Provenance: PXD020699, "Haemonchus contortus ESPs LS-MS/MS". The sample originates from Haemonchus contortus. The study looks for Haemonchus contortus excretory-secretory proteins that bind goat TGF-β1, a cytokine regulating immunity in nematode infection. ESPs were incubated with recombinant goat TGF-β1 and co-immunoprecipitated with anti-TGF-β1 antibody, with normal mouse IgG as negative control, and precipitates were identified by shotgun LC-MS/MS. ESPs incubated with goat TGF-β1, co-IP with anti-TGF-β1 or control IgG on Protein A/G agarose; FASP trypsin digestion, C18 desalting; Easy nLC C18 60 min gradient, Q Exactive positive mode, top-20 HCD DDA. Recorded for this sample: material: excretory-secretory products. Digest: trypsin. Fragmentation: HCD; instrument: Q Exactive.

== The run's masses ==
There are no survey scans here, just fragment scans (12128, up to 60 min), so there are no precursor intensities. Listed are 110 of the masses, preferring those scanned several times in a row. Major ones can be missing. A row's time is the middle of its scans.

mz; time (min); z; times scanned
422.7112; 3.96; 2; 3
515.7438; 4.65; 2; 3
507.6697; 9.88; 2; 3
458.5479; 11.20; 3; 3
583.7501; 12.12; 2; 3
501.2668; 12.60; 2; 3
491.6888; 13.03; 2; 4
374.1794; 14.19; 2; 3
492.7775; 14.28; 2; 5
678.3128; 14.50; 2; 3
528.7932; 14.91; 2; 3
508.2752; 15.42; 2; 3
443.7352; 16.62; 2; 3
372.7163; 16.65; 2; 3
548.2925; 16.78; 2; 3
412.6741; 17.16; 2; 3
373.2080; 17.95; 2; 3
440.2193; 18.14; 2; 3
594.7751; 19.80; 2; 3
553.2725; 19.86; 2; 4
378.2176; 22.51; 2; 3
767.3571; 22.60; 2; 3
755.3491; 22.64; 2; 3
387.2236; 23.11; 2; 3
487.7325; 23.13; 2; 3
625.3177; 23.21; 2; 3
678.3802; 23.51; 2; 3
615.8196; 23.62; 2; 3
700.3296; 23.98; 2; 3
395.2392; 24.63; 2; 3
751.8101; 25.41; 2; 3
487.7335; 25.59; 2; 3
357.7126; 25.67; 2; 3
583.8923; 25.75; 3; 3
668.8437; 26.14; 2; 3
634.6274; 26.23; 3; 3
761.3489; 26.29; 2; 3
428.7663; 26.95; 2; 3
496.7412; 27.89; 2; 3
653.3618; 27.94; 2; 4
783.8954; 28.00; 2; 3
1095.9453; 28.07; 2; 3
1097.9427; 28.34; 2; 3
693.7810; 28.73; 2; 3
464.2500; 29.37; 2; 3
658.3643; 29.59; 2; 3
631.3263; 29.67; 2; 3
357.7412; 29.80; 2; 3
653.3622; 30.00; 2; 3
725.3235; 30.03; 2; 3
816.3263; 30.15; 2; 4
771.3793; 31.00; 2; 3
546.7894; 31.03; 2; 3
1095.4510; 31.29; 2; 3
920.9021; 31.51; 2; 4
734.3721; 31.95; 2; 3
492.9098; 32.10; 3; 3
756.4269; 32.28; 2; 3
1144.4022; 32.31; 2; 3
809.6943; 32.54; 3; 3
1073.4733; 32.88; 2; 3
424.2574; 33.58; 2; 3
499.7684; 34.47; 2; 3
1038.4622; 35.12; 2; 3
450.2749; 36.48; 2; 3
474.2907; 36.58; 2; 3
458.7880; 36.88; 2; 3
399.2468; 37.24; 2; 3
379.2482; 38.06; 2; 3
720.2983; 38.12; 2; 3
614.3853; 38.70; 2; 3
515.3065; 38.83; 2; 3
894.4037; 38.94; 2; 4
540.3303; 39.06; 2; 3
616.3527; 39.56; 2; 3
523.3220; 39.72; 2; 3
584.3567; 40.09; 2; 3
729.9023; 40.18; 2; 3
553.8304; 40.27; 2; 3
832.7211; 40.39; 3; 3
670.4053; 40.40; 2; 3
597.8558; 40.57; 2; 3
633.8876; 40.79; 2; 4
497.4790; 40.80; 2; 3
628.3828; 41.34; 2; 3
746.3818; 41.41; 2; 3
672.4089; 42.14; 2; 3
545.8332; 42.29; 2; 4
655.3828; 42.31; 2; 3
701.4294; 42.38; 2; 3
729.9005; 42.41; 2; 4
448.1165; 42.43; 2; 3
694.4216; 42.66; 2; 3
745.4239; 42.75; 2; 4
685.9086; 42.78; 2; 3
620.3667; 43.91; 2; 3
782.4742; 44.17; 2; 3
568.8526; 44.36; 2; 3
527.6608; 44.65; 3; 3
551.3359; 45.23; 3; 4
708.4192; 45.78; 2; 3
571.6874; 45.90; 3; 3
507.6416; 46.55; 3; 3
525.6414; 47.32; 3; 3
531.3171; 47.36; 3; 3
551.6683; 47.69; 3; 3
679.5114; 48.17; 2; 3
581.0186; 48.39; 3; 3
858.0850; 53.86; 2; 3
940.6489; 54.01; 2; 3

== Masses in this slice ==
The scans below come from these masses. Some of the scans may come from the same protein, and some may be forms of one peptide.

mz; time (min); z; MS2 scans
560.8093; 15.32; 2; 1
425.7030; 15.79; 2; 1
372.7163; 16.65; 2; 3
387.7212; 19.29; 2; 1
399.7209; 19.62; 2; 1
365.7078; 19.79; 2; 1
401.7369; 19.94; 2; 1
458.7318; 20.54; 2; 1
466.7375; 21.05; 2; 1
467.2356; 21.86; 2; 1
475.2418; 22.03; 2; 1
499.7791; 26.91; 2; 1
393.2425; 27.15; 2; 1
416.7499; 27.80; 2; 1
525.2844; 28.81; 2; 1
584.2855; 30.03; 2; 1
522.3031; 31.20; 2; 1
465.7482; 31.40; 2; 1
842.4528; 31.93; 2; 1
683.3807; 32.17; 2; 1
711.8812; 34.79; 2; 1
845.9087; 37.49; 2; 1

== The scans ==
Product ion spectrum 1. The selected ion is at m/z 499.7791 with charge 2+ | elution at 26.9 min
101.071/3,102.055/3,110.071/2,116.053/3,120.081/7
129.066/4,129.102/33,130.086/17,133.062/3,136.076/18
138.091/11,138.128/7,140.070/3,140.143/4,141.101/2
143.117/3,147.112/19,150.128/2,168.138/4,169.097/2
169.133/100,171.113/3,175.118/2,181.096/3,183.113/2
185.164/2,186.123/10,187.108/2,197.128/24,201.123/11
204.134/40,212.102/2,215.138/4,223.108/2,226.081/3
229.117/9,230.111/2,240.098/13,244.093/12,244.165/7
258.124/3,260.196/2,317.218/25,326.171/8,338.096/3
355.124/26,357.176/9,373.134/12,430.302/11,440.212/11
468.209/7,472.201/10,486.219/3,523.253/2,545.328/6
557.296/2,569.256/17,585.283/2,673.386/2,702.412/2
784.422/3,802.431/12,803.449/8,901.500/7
Peptide candidates:
1. PVEQDILGK (99%)
Protein: Lipocalin-related protein and Bos Can Equ allergen domain containing protein (HCOI_01279000, W6NGD6)
Annotated peaks: 169.133 a2; 204.134 y2; 129.102 y1-H2O; 355.124 int. EQD-H2O; 317.218 y3; 197.128 b2; 147.112 y1; 569.256 b5; 130.086 y1-NH3; 802.431 y7; 373.134 int. EQD; 244.093 int. QD; 201.123 int. VE-CO; 430.302 y4; 472.201 int. VEQD; 186.123 y2-H2O; 229.117 int. VE; 357.176 int. VEQ; 326.171 b3; 901.500 y8; 545.328 y5; 171.113 int. LG; 784.422 y7-H2O; 486.219 int. EQDI; 102.055 imm. E; 101.071 imm. Q; 143.117 int. LG-CO; 187.108 y2-NH3; 673.386 y6

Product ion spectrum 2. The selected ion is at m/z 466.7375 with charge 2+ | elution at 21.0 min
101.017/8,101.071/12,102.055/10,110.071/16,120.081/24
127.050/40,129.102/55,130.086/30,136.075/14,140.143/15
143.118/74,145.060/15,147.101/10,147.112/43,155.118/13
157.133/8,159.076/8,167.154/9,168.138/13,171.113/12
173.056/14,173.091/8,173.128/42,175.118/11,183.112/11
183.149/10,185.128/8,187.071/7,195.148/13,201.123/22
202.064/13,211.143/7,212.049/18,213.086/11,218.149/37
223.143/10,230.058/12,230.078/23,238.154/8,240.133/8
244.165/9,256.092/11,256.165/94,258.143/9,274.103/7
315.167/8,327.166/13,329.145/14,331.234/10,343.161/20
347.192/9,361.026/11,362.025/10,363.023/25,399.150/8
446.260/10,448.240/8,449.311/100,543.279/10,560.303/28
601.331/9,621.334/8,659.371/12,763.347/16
Peptide candidates:
1. GDTVNDIAK (99%)
Protein: Immunoglobulin G-binding protein A (spa, P38507, Staphylococcus aureus), a common contaminant
Annotated peaks: 129.102 y1-H2O; 147.112 y1; 218.149 y2; 130.086 y1-NH3; 560.303 y5; 201.123 y2-NH3; 343.161 int. NDI; 145.060 a2; 173.056 b2; 329.145 int. VND; 659.371 y6; 256.092 b3-H2O; 446.260 y4; 543.279 y5-NH3; 331.234 y3; 315.167 int. TVN; 274.103 b3

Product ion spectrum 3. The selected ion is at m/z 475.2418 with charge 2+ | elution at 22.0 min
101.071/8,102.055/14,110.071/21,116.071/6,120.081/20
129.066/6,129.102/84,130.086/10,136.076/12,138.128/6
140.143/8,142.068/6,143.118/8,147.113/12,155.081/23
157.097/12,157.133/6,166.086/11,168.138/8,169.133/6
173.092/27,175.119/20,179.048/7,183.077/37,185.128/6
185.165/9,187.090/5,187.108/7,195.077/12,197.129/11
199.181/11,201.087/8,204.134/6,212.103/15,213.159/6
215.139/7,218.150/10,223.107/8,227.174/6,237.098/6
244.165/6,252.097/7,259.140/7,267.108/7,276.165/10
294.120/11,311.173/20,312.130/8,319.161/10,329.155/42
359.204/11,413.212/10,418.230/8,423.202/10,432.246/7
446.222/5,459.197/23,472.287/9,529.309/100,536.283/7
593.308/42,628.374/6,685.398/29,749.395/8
Peptide candidates:
1. EAGVGLM[Oxidation]TR (99%)
Protein: Lipocalin-related protein and Bos Can Equ allergen domain containing protein (HCOI_01279000, W6NGD6)
Annotated peaks: 529.309 y5-CH4SO; 593.308 y5; 183.077 b2-H2O; 685.398 y7-CH4SO; 173.092 a2; 175.119 y1; 102.055 a1; 359.204 y3-CH4SO; 423.202 y3; 276.165 y2; 472.287 y4-CH4SO; 201.087 b2; 749.395 y7; 536.283 y4; 259.140 y2-NH3; 628.374 y6-CH4SO

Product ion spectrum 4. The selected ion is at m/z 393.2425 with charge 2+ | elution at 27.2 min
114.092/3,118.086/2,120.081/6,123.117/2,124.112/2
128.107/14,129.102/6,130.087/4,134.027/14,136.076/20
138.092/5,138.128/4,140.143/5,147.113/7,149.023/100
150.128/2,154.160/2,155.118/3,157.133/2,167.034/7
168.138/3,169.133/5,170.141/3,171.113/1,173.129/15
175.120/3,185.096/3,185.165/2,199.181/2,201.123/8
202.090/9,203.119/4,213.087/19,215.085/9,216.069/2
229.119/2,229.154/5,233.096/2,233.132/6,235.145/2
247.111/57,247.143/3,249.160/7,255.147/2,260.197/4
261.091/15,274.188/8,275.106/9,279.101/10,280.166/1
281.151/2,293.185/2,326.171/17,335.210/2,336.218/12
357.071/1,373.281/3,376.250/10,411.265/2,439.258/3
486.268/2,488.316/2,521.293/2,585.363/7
Peptide candidates:
1. LSPIDIK (55%)
2. VTPDLLK (10%)
Annotated peaks, assuming the first: 173.129 a2; 201.123 b2; 147.113 y1; 585.363 y5; 129.102 y1-H2O; 260.197 y2; 130.087 y1-NH3; 488.316 y4; 411.265 b4; 293.185 y5 2+; 280.166 b3-H2O

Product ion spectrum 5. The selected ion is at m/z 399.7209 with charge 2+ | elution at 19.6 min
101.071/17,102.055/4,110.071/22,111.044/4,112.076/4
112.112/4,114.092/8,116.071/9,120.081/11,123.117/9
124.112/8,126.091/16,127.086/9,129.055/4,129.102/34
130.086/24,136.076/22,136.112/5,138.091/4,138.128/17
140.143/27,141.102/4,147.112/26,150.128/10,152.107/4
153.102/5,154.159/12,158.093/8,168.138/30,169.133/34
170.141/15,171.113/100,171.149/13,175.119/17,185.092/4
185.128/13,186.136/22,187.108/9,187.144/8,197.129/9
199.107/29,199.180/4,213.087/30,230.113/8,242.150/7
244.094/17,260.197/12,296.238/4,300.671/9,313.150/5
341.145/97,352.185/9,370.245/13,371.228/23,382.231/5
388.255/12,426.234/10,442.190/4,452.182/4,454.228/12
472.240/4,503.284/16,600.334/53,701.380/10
Peptide candidates:
1. PTPDQLK (99%)
Protein: Fatty-acid and retinol-binding protein 1 (A0A7I5E9V4)
Annotated peaks: 171.113 a2; 341.145 int. PDQ; 600.334 y5; 129.102 y1-H2O; 199.107 b2; 147.112 y1; 130.086 y1-NH3; 371.228 y3-NH3; 101.071 imm. Q; 503.284 y4; 370.245 y3-H2O; 260.197 y2; 388.255 y3; 454.228 int. PDQL; 701.380 y6; 300.671 y5 2+; 442.190 int. TPDQ

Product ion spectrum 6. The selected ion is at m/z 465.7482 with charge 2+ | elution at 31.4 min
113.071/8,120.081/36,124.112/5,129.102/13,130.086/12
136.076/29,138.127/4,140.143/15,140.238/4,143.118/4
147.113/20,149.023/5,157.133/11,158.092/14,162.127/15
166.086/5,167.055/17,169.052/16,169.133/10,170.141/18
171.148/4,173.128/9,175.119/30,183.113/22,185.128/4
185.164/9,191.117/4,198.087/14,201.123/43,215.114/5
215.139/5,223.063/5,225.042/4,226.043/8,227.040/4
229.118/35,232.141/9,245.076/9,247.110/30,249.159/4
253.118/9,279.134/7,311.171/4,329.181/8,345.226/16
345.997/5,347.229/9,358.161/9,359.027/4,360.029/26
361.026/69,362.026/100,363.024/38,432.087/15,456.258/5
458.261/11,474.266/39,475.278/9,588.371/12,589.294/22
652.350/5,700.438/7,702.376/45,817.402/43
Peptide candidates:
1. IDLDELGR (99%)
Protein: Putative zinc metallopeptidase (A0A7I4YP38)
Annotated peaks: 702.376 y6; 817.402 y7; 201.123 a2; 474.266 y4; 229.118 b2; 175.119 y1; 589.294 y5; 345.226 y3; 158.092 y1-NH3; 358.161 int. LDE; 232.141 y2; 456.258 y4-H2O; 215.114 y2-NH3

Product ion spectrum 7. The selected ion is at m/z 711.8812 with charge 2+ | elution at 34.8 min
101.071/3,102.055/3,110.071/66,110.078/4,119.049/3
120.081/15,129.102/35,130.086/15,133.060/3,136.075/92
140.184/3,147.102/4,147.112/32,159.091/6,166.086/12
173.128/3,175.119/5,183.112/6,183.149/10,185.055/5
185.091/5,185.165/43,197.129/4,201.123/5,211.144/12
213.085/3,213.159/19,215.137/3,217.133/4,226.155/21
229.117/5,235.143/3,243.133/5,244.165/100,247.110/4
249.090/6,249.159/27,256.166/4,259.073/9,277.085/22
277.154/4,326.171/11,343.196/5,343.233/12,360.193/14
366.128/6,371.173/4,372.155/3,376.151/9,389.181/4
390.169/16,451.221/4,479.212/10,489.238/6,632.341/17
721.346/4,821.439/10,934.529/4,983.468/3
Peptide candidates:
1. IVM[Oxidation]ELYSDIVPK (99%)
Protein: Peptidyl-prolyl cis-trans isomerase (HCOI_00759800, U6NLT7)
Annotated peaks: 244.165 y2; 136.075 imm. Y; 185.165 a2; 129.102 y1-H2O; 147.112 y1; 249.159 int. LY-CO; 277.085 int. M[Oxidation]E; 226.155 y2-H2O; 213.159 b2; 390.169 int. M[Oxidation]EL; 130.086 y1-NH3; 360.193 b3; 343.233 y3; 821.439 y7; 479.212 int. LYSD; 376.151 int. VM[Oxidation]E; 259.073 int. M[Oxidation]E-H2O; 366.128 int. YSD; 249.090 int. M[Oxidation]E-CO; 489.238 b4; 243.133 int. EL; 201.123 int. DI-CO; 229.117 int. DI; 197.129 int. VP; 247.110 int. VM[Oxidation]; 277.154 int. LY; 934.529 y8; 215.137 int. EL-CO; 102.055 imm. E

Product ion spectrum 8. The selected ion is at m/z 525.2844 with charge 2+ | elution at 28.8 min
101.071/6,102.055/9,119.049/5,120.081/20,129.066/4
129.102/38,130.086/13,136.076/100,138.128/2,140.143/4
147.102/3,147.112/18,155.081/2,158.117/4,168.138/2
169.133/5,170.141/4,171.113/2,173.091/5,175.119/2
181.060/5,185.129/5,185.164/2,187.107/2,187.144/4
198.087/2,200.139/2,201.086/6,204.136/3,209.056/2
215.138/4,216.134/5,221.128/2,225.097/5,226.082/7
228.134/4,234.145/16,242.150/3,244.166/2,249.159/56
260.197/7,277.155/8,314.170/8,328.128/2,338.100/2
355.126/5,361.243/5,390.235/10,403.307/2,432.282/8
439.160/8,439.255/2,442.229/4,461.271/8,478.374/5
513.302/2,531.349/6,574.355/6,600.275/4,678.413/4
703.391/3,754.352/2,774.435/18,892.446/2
Peptide candidates:
1. QNEFVATLK (99%)
Protein: M20_dimer domain-containing protein (A0A7I4Z316)
Annotated peaks: 129.102 y1-H2O; 120.081 imm. F; 147.112 y1; 130.086 y1-NH3; 102.055 imm. E; 432.282 y4; 226.082 b2-NH3; 260.197 y2; 531.349 y5; 101.071 a1; 361.243 y3; 225.097 b2-H2O; 355.126 b3-NH3; 600.275 b5-H2O; 678.413 y6

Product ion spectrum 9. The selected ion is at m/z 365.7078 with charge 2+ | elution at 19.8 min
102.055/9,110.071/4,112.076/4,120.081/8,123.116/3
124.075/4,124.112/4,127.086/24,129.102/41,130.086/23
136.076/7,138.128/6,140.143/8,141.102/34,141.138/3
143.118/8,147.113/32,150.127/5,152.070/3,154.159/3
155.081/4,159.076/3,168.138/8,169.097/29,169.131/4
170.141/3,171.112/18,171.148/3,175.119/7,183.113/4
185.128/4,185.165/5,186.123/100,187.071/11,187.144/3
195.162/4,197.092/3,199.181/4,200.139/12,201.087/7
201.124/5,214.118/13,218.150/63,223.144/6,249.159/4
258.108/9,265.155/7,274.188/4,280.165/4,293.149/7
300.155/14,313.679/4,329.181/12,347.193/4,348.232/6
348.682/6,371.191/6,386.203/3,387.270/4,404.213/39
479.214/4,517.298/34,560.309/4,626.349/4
Peptide candidates:
1. NVLGEAK (99%)
Protein: Immunoglobulin G-binding protein A (spa, P38507, Staphylococcus aureus), a common contaminant
Annotated peaks: 186.123 a2; 218.150 y2; 129.102 y1-H2O; 404.213 y4; 517.298 y5; 147.113 y1; 130.086 y1-NH3; 171.112 int. LG; 300.155 int. LGE; 214.118 b2; 329.181 y3-H2O; 200.139 y2-H2O; 187.071 int. GE; 258.108 int. GEA; 102.055 imm. E; 143.118 int. LG-CO; 201.087 int. EA; 371.191 int. LGEA; 201.124 y2-NH3; 347.193 y3; 386.203 y4-H2O; 159.076 int. GE-CO; 197.092 b2-NH3

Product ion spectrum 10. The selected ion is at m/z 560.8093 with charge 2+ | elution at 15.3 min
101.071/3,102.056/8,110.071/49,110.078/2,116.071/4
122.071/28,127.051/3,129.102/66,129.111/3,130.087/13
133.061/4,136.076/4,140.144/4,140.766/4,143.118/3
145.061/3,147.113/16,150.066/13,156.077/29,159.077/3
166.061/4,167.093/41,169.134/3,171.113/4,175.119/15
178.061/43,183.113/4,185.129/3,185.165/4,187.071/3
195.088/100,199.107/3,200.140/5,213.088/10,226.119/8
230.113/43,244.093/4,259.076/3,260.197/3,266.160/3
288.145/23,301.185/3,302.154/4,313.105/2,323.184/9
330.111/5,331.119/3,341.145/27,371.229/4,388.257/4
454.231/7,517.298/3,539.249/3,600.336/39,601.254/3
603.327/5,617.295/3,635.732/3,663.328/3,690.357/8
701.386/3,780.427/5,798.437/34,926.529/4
Against scan 5, the neutral mass is about 322.18 Da heavier. The peaks in common include that scan's y1, y2, y3, y5 and y6.
Peptide candidates:
1. GHKPTPDQLK (99%)
Protein: a variant or close relative of Fatty-acid and retinol-binding protein 1 (A0A7I5E9V4)
Annotated peaks: 195.088 b2; 129.102 y1-H2O; 110.071 imm. H; 167.093 a2; 600.336 y5; 798.437 y7; 341.145 int. PDQ; 147.113 y1; 130.087 y1-NH3; 213.088 int. PD; 323.184 b3; 454.231 int. PDQL; 780.427 y7-H2O; 388.257 y3; 371.229 y3-NH3; 926.529 y8; 244.093 int. DQ; 171.113 int. PT-CO; 199.107 int. PT; 101.071 imm. Q; 701.386 y6; 266.160 int. HK; 260.197 y2; 539.249 int. PTPDQ

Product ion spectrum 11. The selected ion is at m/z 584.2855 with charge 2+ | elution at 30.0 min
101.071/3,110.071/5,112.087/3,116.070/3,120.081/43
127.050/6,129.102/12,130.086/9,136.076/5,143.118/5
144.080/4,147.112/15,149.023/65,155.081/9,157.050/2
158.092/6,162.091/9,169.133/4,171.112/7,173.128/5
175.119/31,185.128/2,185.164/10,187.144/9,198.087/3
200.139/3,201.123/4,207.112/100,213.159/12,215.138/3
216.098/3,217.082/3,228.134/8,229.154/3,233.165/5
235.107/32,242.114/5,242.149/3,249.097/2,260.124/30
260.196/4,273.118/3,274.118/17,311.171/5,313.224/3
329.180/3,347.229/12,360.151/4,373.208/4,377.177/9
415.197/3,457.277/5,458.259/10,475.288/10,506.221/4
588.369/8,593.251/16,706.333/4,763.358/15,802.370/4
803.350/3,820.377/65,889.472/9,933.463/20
Peptide candidates:
1. SFIGGLSESDR (99%)
Protein: Fatty-acid and retinol-binding protein 1 (A0A7I5E9V4)
Annotated peaks: 207.112 a2; 820.377 y8; 120.081 imm. F; 235.107 b2; 175.119 y1; 933.463 y9; 593.251 y5; 763.358 y7; 377.177 y3; 228.134 int. IGG; 171.112 int. IG; 158.092 y1-NH3; 143.118 int. IG-CO; 173.128 int. LS-CO; 706.333 y6; 201.123 int. LS; 802.370 y8-H2O; 360.151 y3-NH3; 506.221 y4; 217.082 int. SE; 803.350 y8-NH3; 112.087 imm. R-NH3; 273.118 y2-NH3

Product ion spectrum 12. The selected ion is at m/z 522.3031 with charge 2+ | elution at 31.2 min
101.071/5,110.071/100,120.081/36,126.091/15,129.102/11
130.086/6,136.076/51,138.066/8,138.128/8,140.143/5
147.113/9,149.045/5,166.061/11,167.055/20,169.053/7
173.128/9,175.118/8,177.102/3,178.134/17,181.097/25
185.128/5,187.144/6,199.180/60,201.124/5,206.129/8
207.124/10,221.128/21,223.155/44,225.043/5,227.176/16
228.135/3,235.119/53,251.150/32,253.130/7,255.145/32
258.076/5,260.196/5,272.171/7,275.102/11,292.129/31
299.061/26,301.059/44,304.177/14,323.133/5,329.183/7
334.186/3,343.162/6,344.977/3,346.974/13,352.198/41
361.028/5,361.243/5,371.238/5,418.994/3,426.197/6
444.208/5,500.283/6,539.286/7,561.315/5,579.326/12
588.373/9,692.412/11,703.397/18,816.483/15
Peptide candidates:
1. HLASLGLPHV (60%)
Protein: GLOBIN domain-containing protein (A0A7I4YU12), if the peptide is right
Annotated peaks: 110.071 imm. H; 223.155 a2; 352.198 y3; 251.150 b2; 255.145 y2; 304.177 b3-H2O; 579.326 b6; 692.412 b7; 329.183 int. ASLG; 561.315 b6-H2O; 334.186 y3-H2O

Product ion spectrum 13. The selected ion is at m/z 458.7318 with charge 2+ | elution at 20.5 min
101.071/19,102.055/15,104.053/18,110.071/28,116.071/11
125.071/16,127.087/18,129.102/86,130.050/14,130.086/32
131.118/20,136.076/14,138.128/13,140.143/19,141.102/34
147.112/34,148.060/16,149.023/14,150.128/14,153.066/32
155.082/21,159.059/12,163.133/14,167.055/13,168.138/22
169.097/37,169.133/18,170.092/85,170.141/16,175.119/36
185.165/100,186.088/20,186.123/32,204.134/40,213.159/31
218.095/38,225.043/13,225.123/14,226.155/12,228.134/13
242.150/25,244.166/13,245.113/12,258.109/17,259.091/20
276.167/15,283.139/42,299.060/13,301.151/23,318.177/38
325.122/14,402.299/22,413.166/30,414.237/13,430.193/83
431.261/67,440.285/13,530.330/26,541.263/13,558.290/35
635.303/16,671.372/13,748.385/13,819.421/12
Peptide candidates:
1. NMIKPGQE (98%)
Protein: Immunoglobulin G-binding protein A (spa, P38507, Staphylococcus aureus), a common contaminant
Annotated peaks: 430.193 y4; 218.095 a2; 558.290 y5; 413.166 y4-NH3; 259.091 y2-NH3; 101.071 imm. Q; 104.053 imm. M; 258.109 y2-H2O; 148.060 y1; 102.055 imm. E; 130.050 y1-H2O; 671.372 y6; 541.263 y5-NH3

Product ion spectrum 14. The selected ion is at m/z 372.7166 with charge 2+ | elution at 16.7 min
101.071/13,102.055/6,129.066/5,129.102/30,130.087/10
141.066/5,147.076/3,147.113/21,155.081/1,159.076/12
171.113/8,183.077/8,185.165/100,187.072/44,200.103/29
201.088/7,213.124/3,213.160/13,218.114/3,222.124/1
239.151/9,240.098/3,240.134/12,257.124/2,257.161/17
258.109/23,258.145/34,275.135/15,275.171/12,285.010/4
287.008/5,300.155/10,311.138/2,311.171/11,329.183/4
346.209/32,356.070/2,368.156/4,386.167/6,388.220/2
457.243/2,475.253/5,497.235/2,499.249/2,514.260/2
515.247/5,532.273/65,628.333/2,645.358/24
Peptide candidates:
1. VLGEAQK (99%)
Protein: Immunoglobulin G-binding protein A (spa, P38507, Staphylococcus aureus), a common contaminant
Annotated peaks: 185.165 a2; 532.273 y5; 187.072 int. GE; 258.145 y2-NH3; 346.209 y3; 129.102 y1-H2O; 200.103 int. AQ; 645.358 y6; 258.109 int. GEA; 147.113 y1; 257.161 y2-H2O; 101.071 imm. Q; 213.160 b2; 275.171 y2; 159.076 int. GE-CO; 130.087 y1-NH3; 300.155 int. LGE; 183.077 int. EA-H2O; 171.113 int. LG; 201.088 int. EA; 386.167 int. GEAQ; 102.055 imm. E; 515.247 y5-NH3; 475.253 y4; 329.183 y3-NH3; 240.098 int. GEA-H2O; 514.260 y5-H2O; 457.243 y4-H2O; 628.333 y6-NH3

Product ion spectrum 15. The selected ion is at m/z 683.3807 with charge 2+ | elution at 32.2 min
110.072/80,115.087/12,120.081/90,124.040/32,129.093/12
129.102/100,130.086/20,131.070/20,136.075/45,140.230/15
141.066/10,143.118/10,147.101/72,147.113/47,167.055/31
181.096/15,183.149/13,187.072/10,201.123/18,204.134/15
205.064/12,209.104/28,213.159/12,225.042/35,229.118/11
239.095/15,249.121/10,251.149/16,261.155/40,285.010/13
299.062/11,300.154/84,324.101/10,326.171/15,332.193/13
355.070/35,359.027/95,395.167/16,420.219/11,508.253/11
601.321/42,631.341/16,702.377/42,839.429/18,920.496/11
Peptide candidates:
1. ADILLHAADLAGGK via the M+1 peak (99%)
Protein: Multifunctional fusion protein (A0A7I4Y231)
Annotated peaks: 129.102 y1-H2O; 300.154 b3; 110.072 imm. H; 147.113 y1; 702.377 y8; 261.155 y3; 130.086 y1-NH3; 839.429 y9; 631.341 y7; 395.167 int. HAAD; 204.134 y2; 332.193 y4; 420.219 y9 2+; 920.496 b9; 187.072 b2

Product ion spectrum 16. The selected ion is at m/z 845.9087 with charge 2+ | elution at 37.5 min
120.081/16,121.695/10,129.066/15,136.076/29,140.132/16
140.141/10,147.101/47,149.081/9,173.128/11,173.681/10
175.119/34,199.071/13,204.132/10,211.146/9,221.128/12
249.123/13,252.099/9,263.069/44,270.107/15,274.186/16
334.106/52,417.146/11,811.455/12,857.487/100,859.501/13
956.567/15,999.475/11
Peptide candidates:
1. M[Oxidation]DATANDVPPLFEVR (90%)
Protein: Protein disulfide-isomerase (A0A7I5E638)
Annotated peaks: 857.487 y7; 334.106 b3; 263.069 b2; 175.119 y1; 274.186 y2; 120.081 imm. F; 270.107 b3-CH4SO; 199.071 b2-CH4SO; 417.146 b4-H2O

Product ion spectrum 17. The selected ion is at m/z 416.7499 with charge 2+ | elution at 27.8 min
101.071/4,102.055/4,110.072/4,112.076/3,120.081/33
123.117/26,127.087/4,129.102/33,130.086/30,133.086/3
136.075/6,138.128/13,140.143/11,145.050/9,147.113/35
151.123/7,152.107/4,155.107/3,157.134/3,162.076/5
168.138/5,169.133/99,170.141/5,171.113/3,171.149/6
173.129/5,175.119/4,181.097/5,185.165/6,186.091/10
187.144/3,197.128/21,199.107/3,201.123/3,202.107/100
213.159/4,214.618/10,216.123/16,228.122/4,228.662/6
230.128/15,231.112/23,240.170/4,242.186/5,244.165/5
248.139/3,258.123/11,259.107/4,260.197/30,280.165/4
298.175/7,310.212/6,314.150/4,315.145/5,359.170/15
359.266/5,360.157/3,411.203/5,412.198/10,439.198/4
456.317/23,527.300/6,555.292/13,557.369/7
Peptide candidates:
1. QFTPVLK (99%)
Protein: Thioredoxin domain-containing protein (A0A7I5E7R3)
Annotated peaks: 147.113 y1; 120.081 imm. F; 129.102 y1-H2O; 260.197 y2; 130.086 y1-NH3; 456.317 y4; 359.170 b3-H2O; 555.292 b5-H2O; 258.123 b2-H2O; 298.175 int. TPV; 557.369 y5; 310.212 int. PVL; 228.662 y4 2+; 242.186 y2-H2O; 359.266 y3; 259.107 b2-NH3; 101.071 a1; 280.165 int. TPV-H2O; 360.157 b3-NH3; 248.139 a2

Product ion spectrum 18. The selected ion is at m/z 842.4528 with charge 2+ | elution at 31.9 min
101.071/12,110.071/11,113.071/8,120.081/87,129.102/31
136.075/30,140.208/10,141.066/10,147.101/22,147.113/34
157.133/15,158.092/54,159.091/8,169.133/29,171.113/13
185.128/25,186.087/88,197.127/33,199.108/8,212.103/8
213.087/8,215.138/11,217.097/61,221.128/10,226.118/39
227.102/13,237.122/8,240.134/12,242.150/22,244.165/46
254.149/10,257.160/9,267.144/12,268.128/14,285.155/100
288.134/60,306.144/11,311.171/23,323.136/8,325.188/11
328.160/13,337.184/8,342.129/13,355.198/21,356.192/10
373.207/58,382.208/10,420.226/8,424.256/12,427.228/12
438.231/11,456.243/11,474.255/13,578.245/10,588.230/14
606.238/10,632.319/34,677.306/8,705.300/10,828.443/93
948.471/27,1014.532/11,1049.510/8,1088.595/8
Peptide candidates:
1. NAVAALESVPVGTTPEK via the M+1 peak (99%)
Protein: GLOBIN domain-containing protein (A0A7I4YU12)
Annotated peaks: 285.155 b3; 828.443 y8; 186.087 b2; 373.207 y3; 158.092 a2; 632.319 y6; 147.113 y1; 129.102 y1-H2O; 242.150 int. AVA; 355.198 y3-H2O; 268.128 b3-NH3; 474.255 y4; 267.144 b3-H2O; 427.228 b5; 456.243 y4-H2O; 254.149 int. PVG; 356.192 b4; 257.160 a3

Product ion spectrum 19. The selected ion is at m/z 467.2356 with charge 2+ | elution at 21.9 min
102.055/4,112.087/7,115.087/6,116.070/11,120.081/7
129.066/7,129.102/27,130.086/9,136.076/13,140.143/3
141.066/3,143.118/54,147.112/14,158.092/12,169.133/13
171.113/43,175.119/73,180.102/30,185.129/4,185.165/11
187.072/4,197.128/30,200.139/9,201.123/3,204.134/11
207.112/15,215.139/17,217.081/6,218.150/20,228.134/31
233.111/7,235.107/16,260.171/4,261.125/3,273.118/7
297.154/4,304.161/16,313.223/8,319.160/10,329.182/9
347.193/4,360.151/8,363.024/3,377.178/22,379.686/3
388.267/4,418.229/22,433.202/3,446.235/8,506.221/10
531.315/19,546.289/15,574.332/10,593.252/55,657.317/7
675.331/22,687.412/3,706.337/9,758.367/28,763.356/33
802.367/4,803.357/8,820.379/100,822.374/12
Against scan 11, the neutral mass is about 234.10 Da lighter. The peaks in common include that scan's y1, y3, y4, y5, y6, y7 and y8.
Peptide candidates:
1. IGGLSESDR (99%)
Protein: Fatty-acid and retinol-binding protein 1 (A0A7I5E9V4)
Annotated peaks: 820.379 y8; 175.119 y1; 593.252 y5; 143.118 a2; 171.113 b2; 763.356 y7; 228.134 b3; 377.178 y3; 158.092 y1-NH3; 506.221 y4; 706.337 y6; 200.139 a3; 803.357 y8-NH3; 360.151 y3-NH3; 273.118 y2-NH3; 112.087 imm. R-NH3; 217.081 int. SE; 102.055 imm. E; 802.367 y8-H2O; 201.123 int. LS

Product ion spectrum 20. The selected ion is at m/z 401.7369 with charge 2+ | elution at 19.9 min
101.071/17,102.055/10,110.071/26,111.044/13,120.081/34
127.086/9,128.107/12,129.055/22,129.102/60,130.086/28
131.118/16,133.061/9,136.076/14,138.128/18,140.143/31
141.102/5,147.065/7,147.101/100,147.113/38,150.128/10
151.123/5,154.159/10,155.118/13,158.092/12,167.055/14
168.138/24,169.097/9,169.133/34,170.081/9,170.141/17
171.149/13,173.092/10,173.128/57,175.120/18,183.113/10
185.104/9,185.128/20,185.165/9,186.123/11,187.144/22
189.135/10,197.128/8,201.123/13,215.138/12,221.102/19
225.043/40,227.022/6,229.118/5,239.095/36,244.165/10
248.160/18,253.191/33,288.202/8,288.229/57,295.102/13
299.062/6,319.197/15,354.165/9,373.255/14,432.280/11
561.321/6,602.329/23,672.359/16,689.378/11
Peptide candidates:
1. IQELATK (90%)
Protein: Thioredoxin domain-containing protein (A0A7I5E7R3)
Annotated peaks: 129.102 y1-H2O; 147.113 y1; 130.086 y1-NH3; 248.160 y2; 101.071 imm. Q; 672.359 y6-NH3; 319.197 y3; 432.280 y4; 689.378 y6; 102.055 imm. E; 354.165 b3-NH3; 561.321 y5

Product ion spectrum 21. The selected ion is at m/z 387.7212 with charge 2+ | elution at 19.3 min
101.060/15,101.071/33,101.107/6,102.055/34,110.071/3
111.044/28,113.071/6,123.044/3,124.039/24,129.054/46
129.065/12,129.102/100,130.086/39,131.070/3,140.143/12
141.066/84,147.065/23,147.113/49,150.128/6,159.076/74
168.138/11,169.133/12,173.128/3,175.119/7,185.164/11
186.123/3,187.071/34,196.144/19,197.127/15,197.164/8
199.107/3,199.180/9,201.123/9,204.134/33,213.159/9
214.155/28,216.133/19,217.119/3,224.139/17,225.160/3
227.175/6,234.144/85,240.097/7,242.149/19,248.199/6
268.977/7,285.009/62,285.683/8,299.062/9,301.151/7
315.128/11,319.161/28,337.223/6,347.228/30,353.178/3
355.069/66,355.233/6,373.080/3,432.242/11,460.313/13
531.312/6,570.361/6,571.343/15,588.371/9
Peptide candidates:
1. GEQIISK (98%)
Protein: Fatty-acid and retinol-binding protein 1 (A0A7I5E9V4)
Annotated peaks: 129.102 y1-H2O; 234.144 y2; 159.076 a2; 147.113 y1; 130.086 y1-NH3; 187.071 b2; 102.055 imm. E; 101.071 imm. Q; 347.228 y3; 216.133 y2-H2O; 571.343 y5-NH3; 460.313 y4; 315.128 b3; 588.371 y5; 285.683 y5-H2O 2+; 570.361 y5-H2O; 101.107 imm. K; 355.233 int. QII; 217.119 y2-NH3

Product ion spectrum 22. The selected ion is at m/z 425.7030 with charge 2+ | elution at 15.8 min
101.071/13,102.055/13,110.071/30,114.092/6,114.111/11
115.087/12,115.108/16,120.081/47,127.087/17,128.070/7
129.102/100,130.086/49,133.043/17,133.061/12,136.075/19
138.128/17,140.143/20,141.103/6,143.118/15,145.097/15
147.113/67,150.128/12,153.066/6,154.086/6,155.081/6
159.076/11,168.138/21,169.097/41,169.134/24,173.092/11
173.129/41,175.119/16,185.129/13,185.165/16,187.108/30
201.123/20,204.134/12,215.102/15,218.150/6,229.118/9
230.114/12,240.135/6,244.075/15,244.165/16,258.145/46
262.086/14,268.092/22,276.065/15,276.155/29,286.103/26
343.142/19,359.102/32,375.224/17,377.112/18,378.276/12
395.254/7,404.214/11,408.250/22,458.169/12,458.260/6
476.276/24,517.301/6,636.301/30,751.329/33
Peptide candidates:
1. VDC[Carbamidomethyl]TVEK (99%)
Protein: Protein disulfide-isomerase (A0A7I5E638)
Annotated peaks: 129.102 y1-H2O; 147.113 y1; 130.086 y1-NH3; 258.145 y2-H2O; 751.329 y6; 359.102 int. DC[Carbamidomethyl]T-H2O; 636.301 y5; 187.108 a2; 276.155 y2; 476.276 y4; 377.112 int. DC[Carbamidomethyl]T; 133.043 imm. C(cam); 375.224 y3; 215.102 b2; 102.055 imm. E; 458.169 b4-H2O; 458.260 y4-H2O

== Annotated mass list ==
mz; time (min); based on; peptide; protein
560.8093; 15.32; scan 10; GHKPTPDQLK; a variant or close relative of Fatty-acid and retinol-binding protein 1 (A0A7I5E9V4)
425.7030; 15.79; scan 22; VDC[Carbamidomethyl]TVEK; Protein disulfide-isomerase (A0A7I5E638)
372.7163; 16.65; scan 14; VLGEAQK; spa of Staphylococcus aureus, a contaminant
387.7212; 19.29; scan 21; GEQIISK; Fatty-acid and retinol-binding protein 1 (A0A7I5E9V4)
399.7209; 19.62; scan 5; PTPDQLK; Fatty-acid and retinol-binding protein 1 (A0A7I5E9V4)
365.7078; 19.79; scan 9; NVLGEAK; spa of Staphylococcus aureus, a contaminant
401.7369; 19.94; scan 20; IQELATK; Thioredoxin domain-containing protein (A0A7I5E7R3)
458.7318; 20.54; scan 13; NMIKPGQE; spa of Staphylococcus aureus, a contaminant
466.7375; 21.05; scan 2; GDTVNDIAK; spa of Staphylococcus aureus, a contaminant
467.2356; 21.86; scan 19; IGGLSESDR; Fatty-acid and retinol-binding protein 1 (A0A7I5E9V4)
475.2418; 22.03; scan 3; EAGVGLM[Oxidation]TR; Lipocalin-related protein and Bos Can Equ allergen domain containing protein (W6NGD6)
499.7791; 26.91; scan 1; PVEQDILGK; Lipocalin-related protein and Bos Can Equ allergen domain containing protein (W6NGD6)
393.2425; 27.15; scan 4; LSPIDIK (uncertain); -
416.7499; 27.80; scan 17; QFTPVLK; Thioredoxin domain-containing protein (A0A7I5E7R3)
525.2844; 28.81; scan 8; QNEFVATLK; M20_dimer domain-containing protein (A0A7I4Z316)
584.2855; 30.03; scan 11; SFIGGLSESDR; Fatty-acid and retinol-binding protein 1 (A0A7I5E9V4)
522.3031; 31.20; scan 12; HLASLGLPHV (uncertain); GLOBIN domain-containing protein (A0A7I4YU12), if the peptide is right
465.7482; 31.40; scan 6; IDLDELGR; Putative zinc metallopeptidase (A0A7I4YP38)
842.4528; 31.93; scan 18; NAVAALESVPVGTTPEK via the M+1 peak; GLOBIN domain-containing protein (A0A7I4YU12)
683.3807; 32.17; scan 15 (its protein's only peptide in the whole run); ADILLHAADLAGGK via the M+1 peak; Multifunctional fusion protein (A0A7I4Y231) (rests on one peptide)
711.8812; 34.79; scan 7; IVM[Oxidation]ELYSDIVPK; Peptidyl-prolyl cis-trans isomerase (U6NLT7)
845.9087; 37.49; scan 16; M[Oxidation]DATANDVPPLFEVR; Protein disulfide-isomerase (A0A7I5E638)

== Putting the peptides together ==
- Scans 1 and 3: 2 peptides of Lipocalin-related protein and Bos Can Equ allergen domain containing protein (HCOI_01279000, W6NGD6). These scans cover residues 27-35 and 50-58 of its 163 residues.
- Scans 2, 9, 13 and 14: 4 peptides of Immunoglobulin G-binding protein A (spa, P38507, Staphylococcus aureus), a common contaminant. These scans cover residues 78-84, 138-144, 420-428 and 447-454 of its 508 residues.
- Scans 5, 10, 11, 19 and 21: 5 peptides of Fatty-acid and retinol-binding protein 1 (A0A7I5E9V4) or of its close relatives.
- Scans 16 and 22: 2 peptides of Protein disulfide-isomerase (A0A7I5E638). These scans cover residues 76-82 and 417-431 of its 485 residues.
- Scans 17 and 20: 2 peptides of Thioredoxin domain-containing protein (A0A7I5E7R3). These scans cover residues 51-57 and 104-110 of its 152 residues.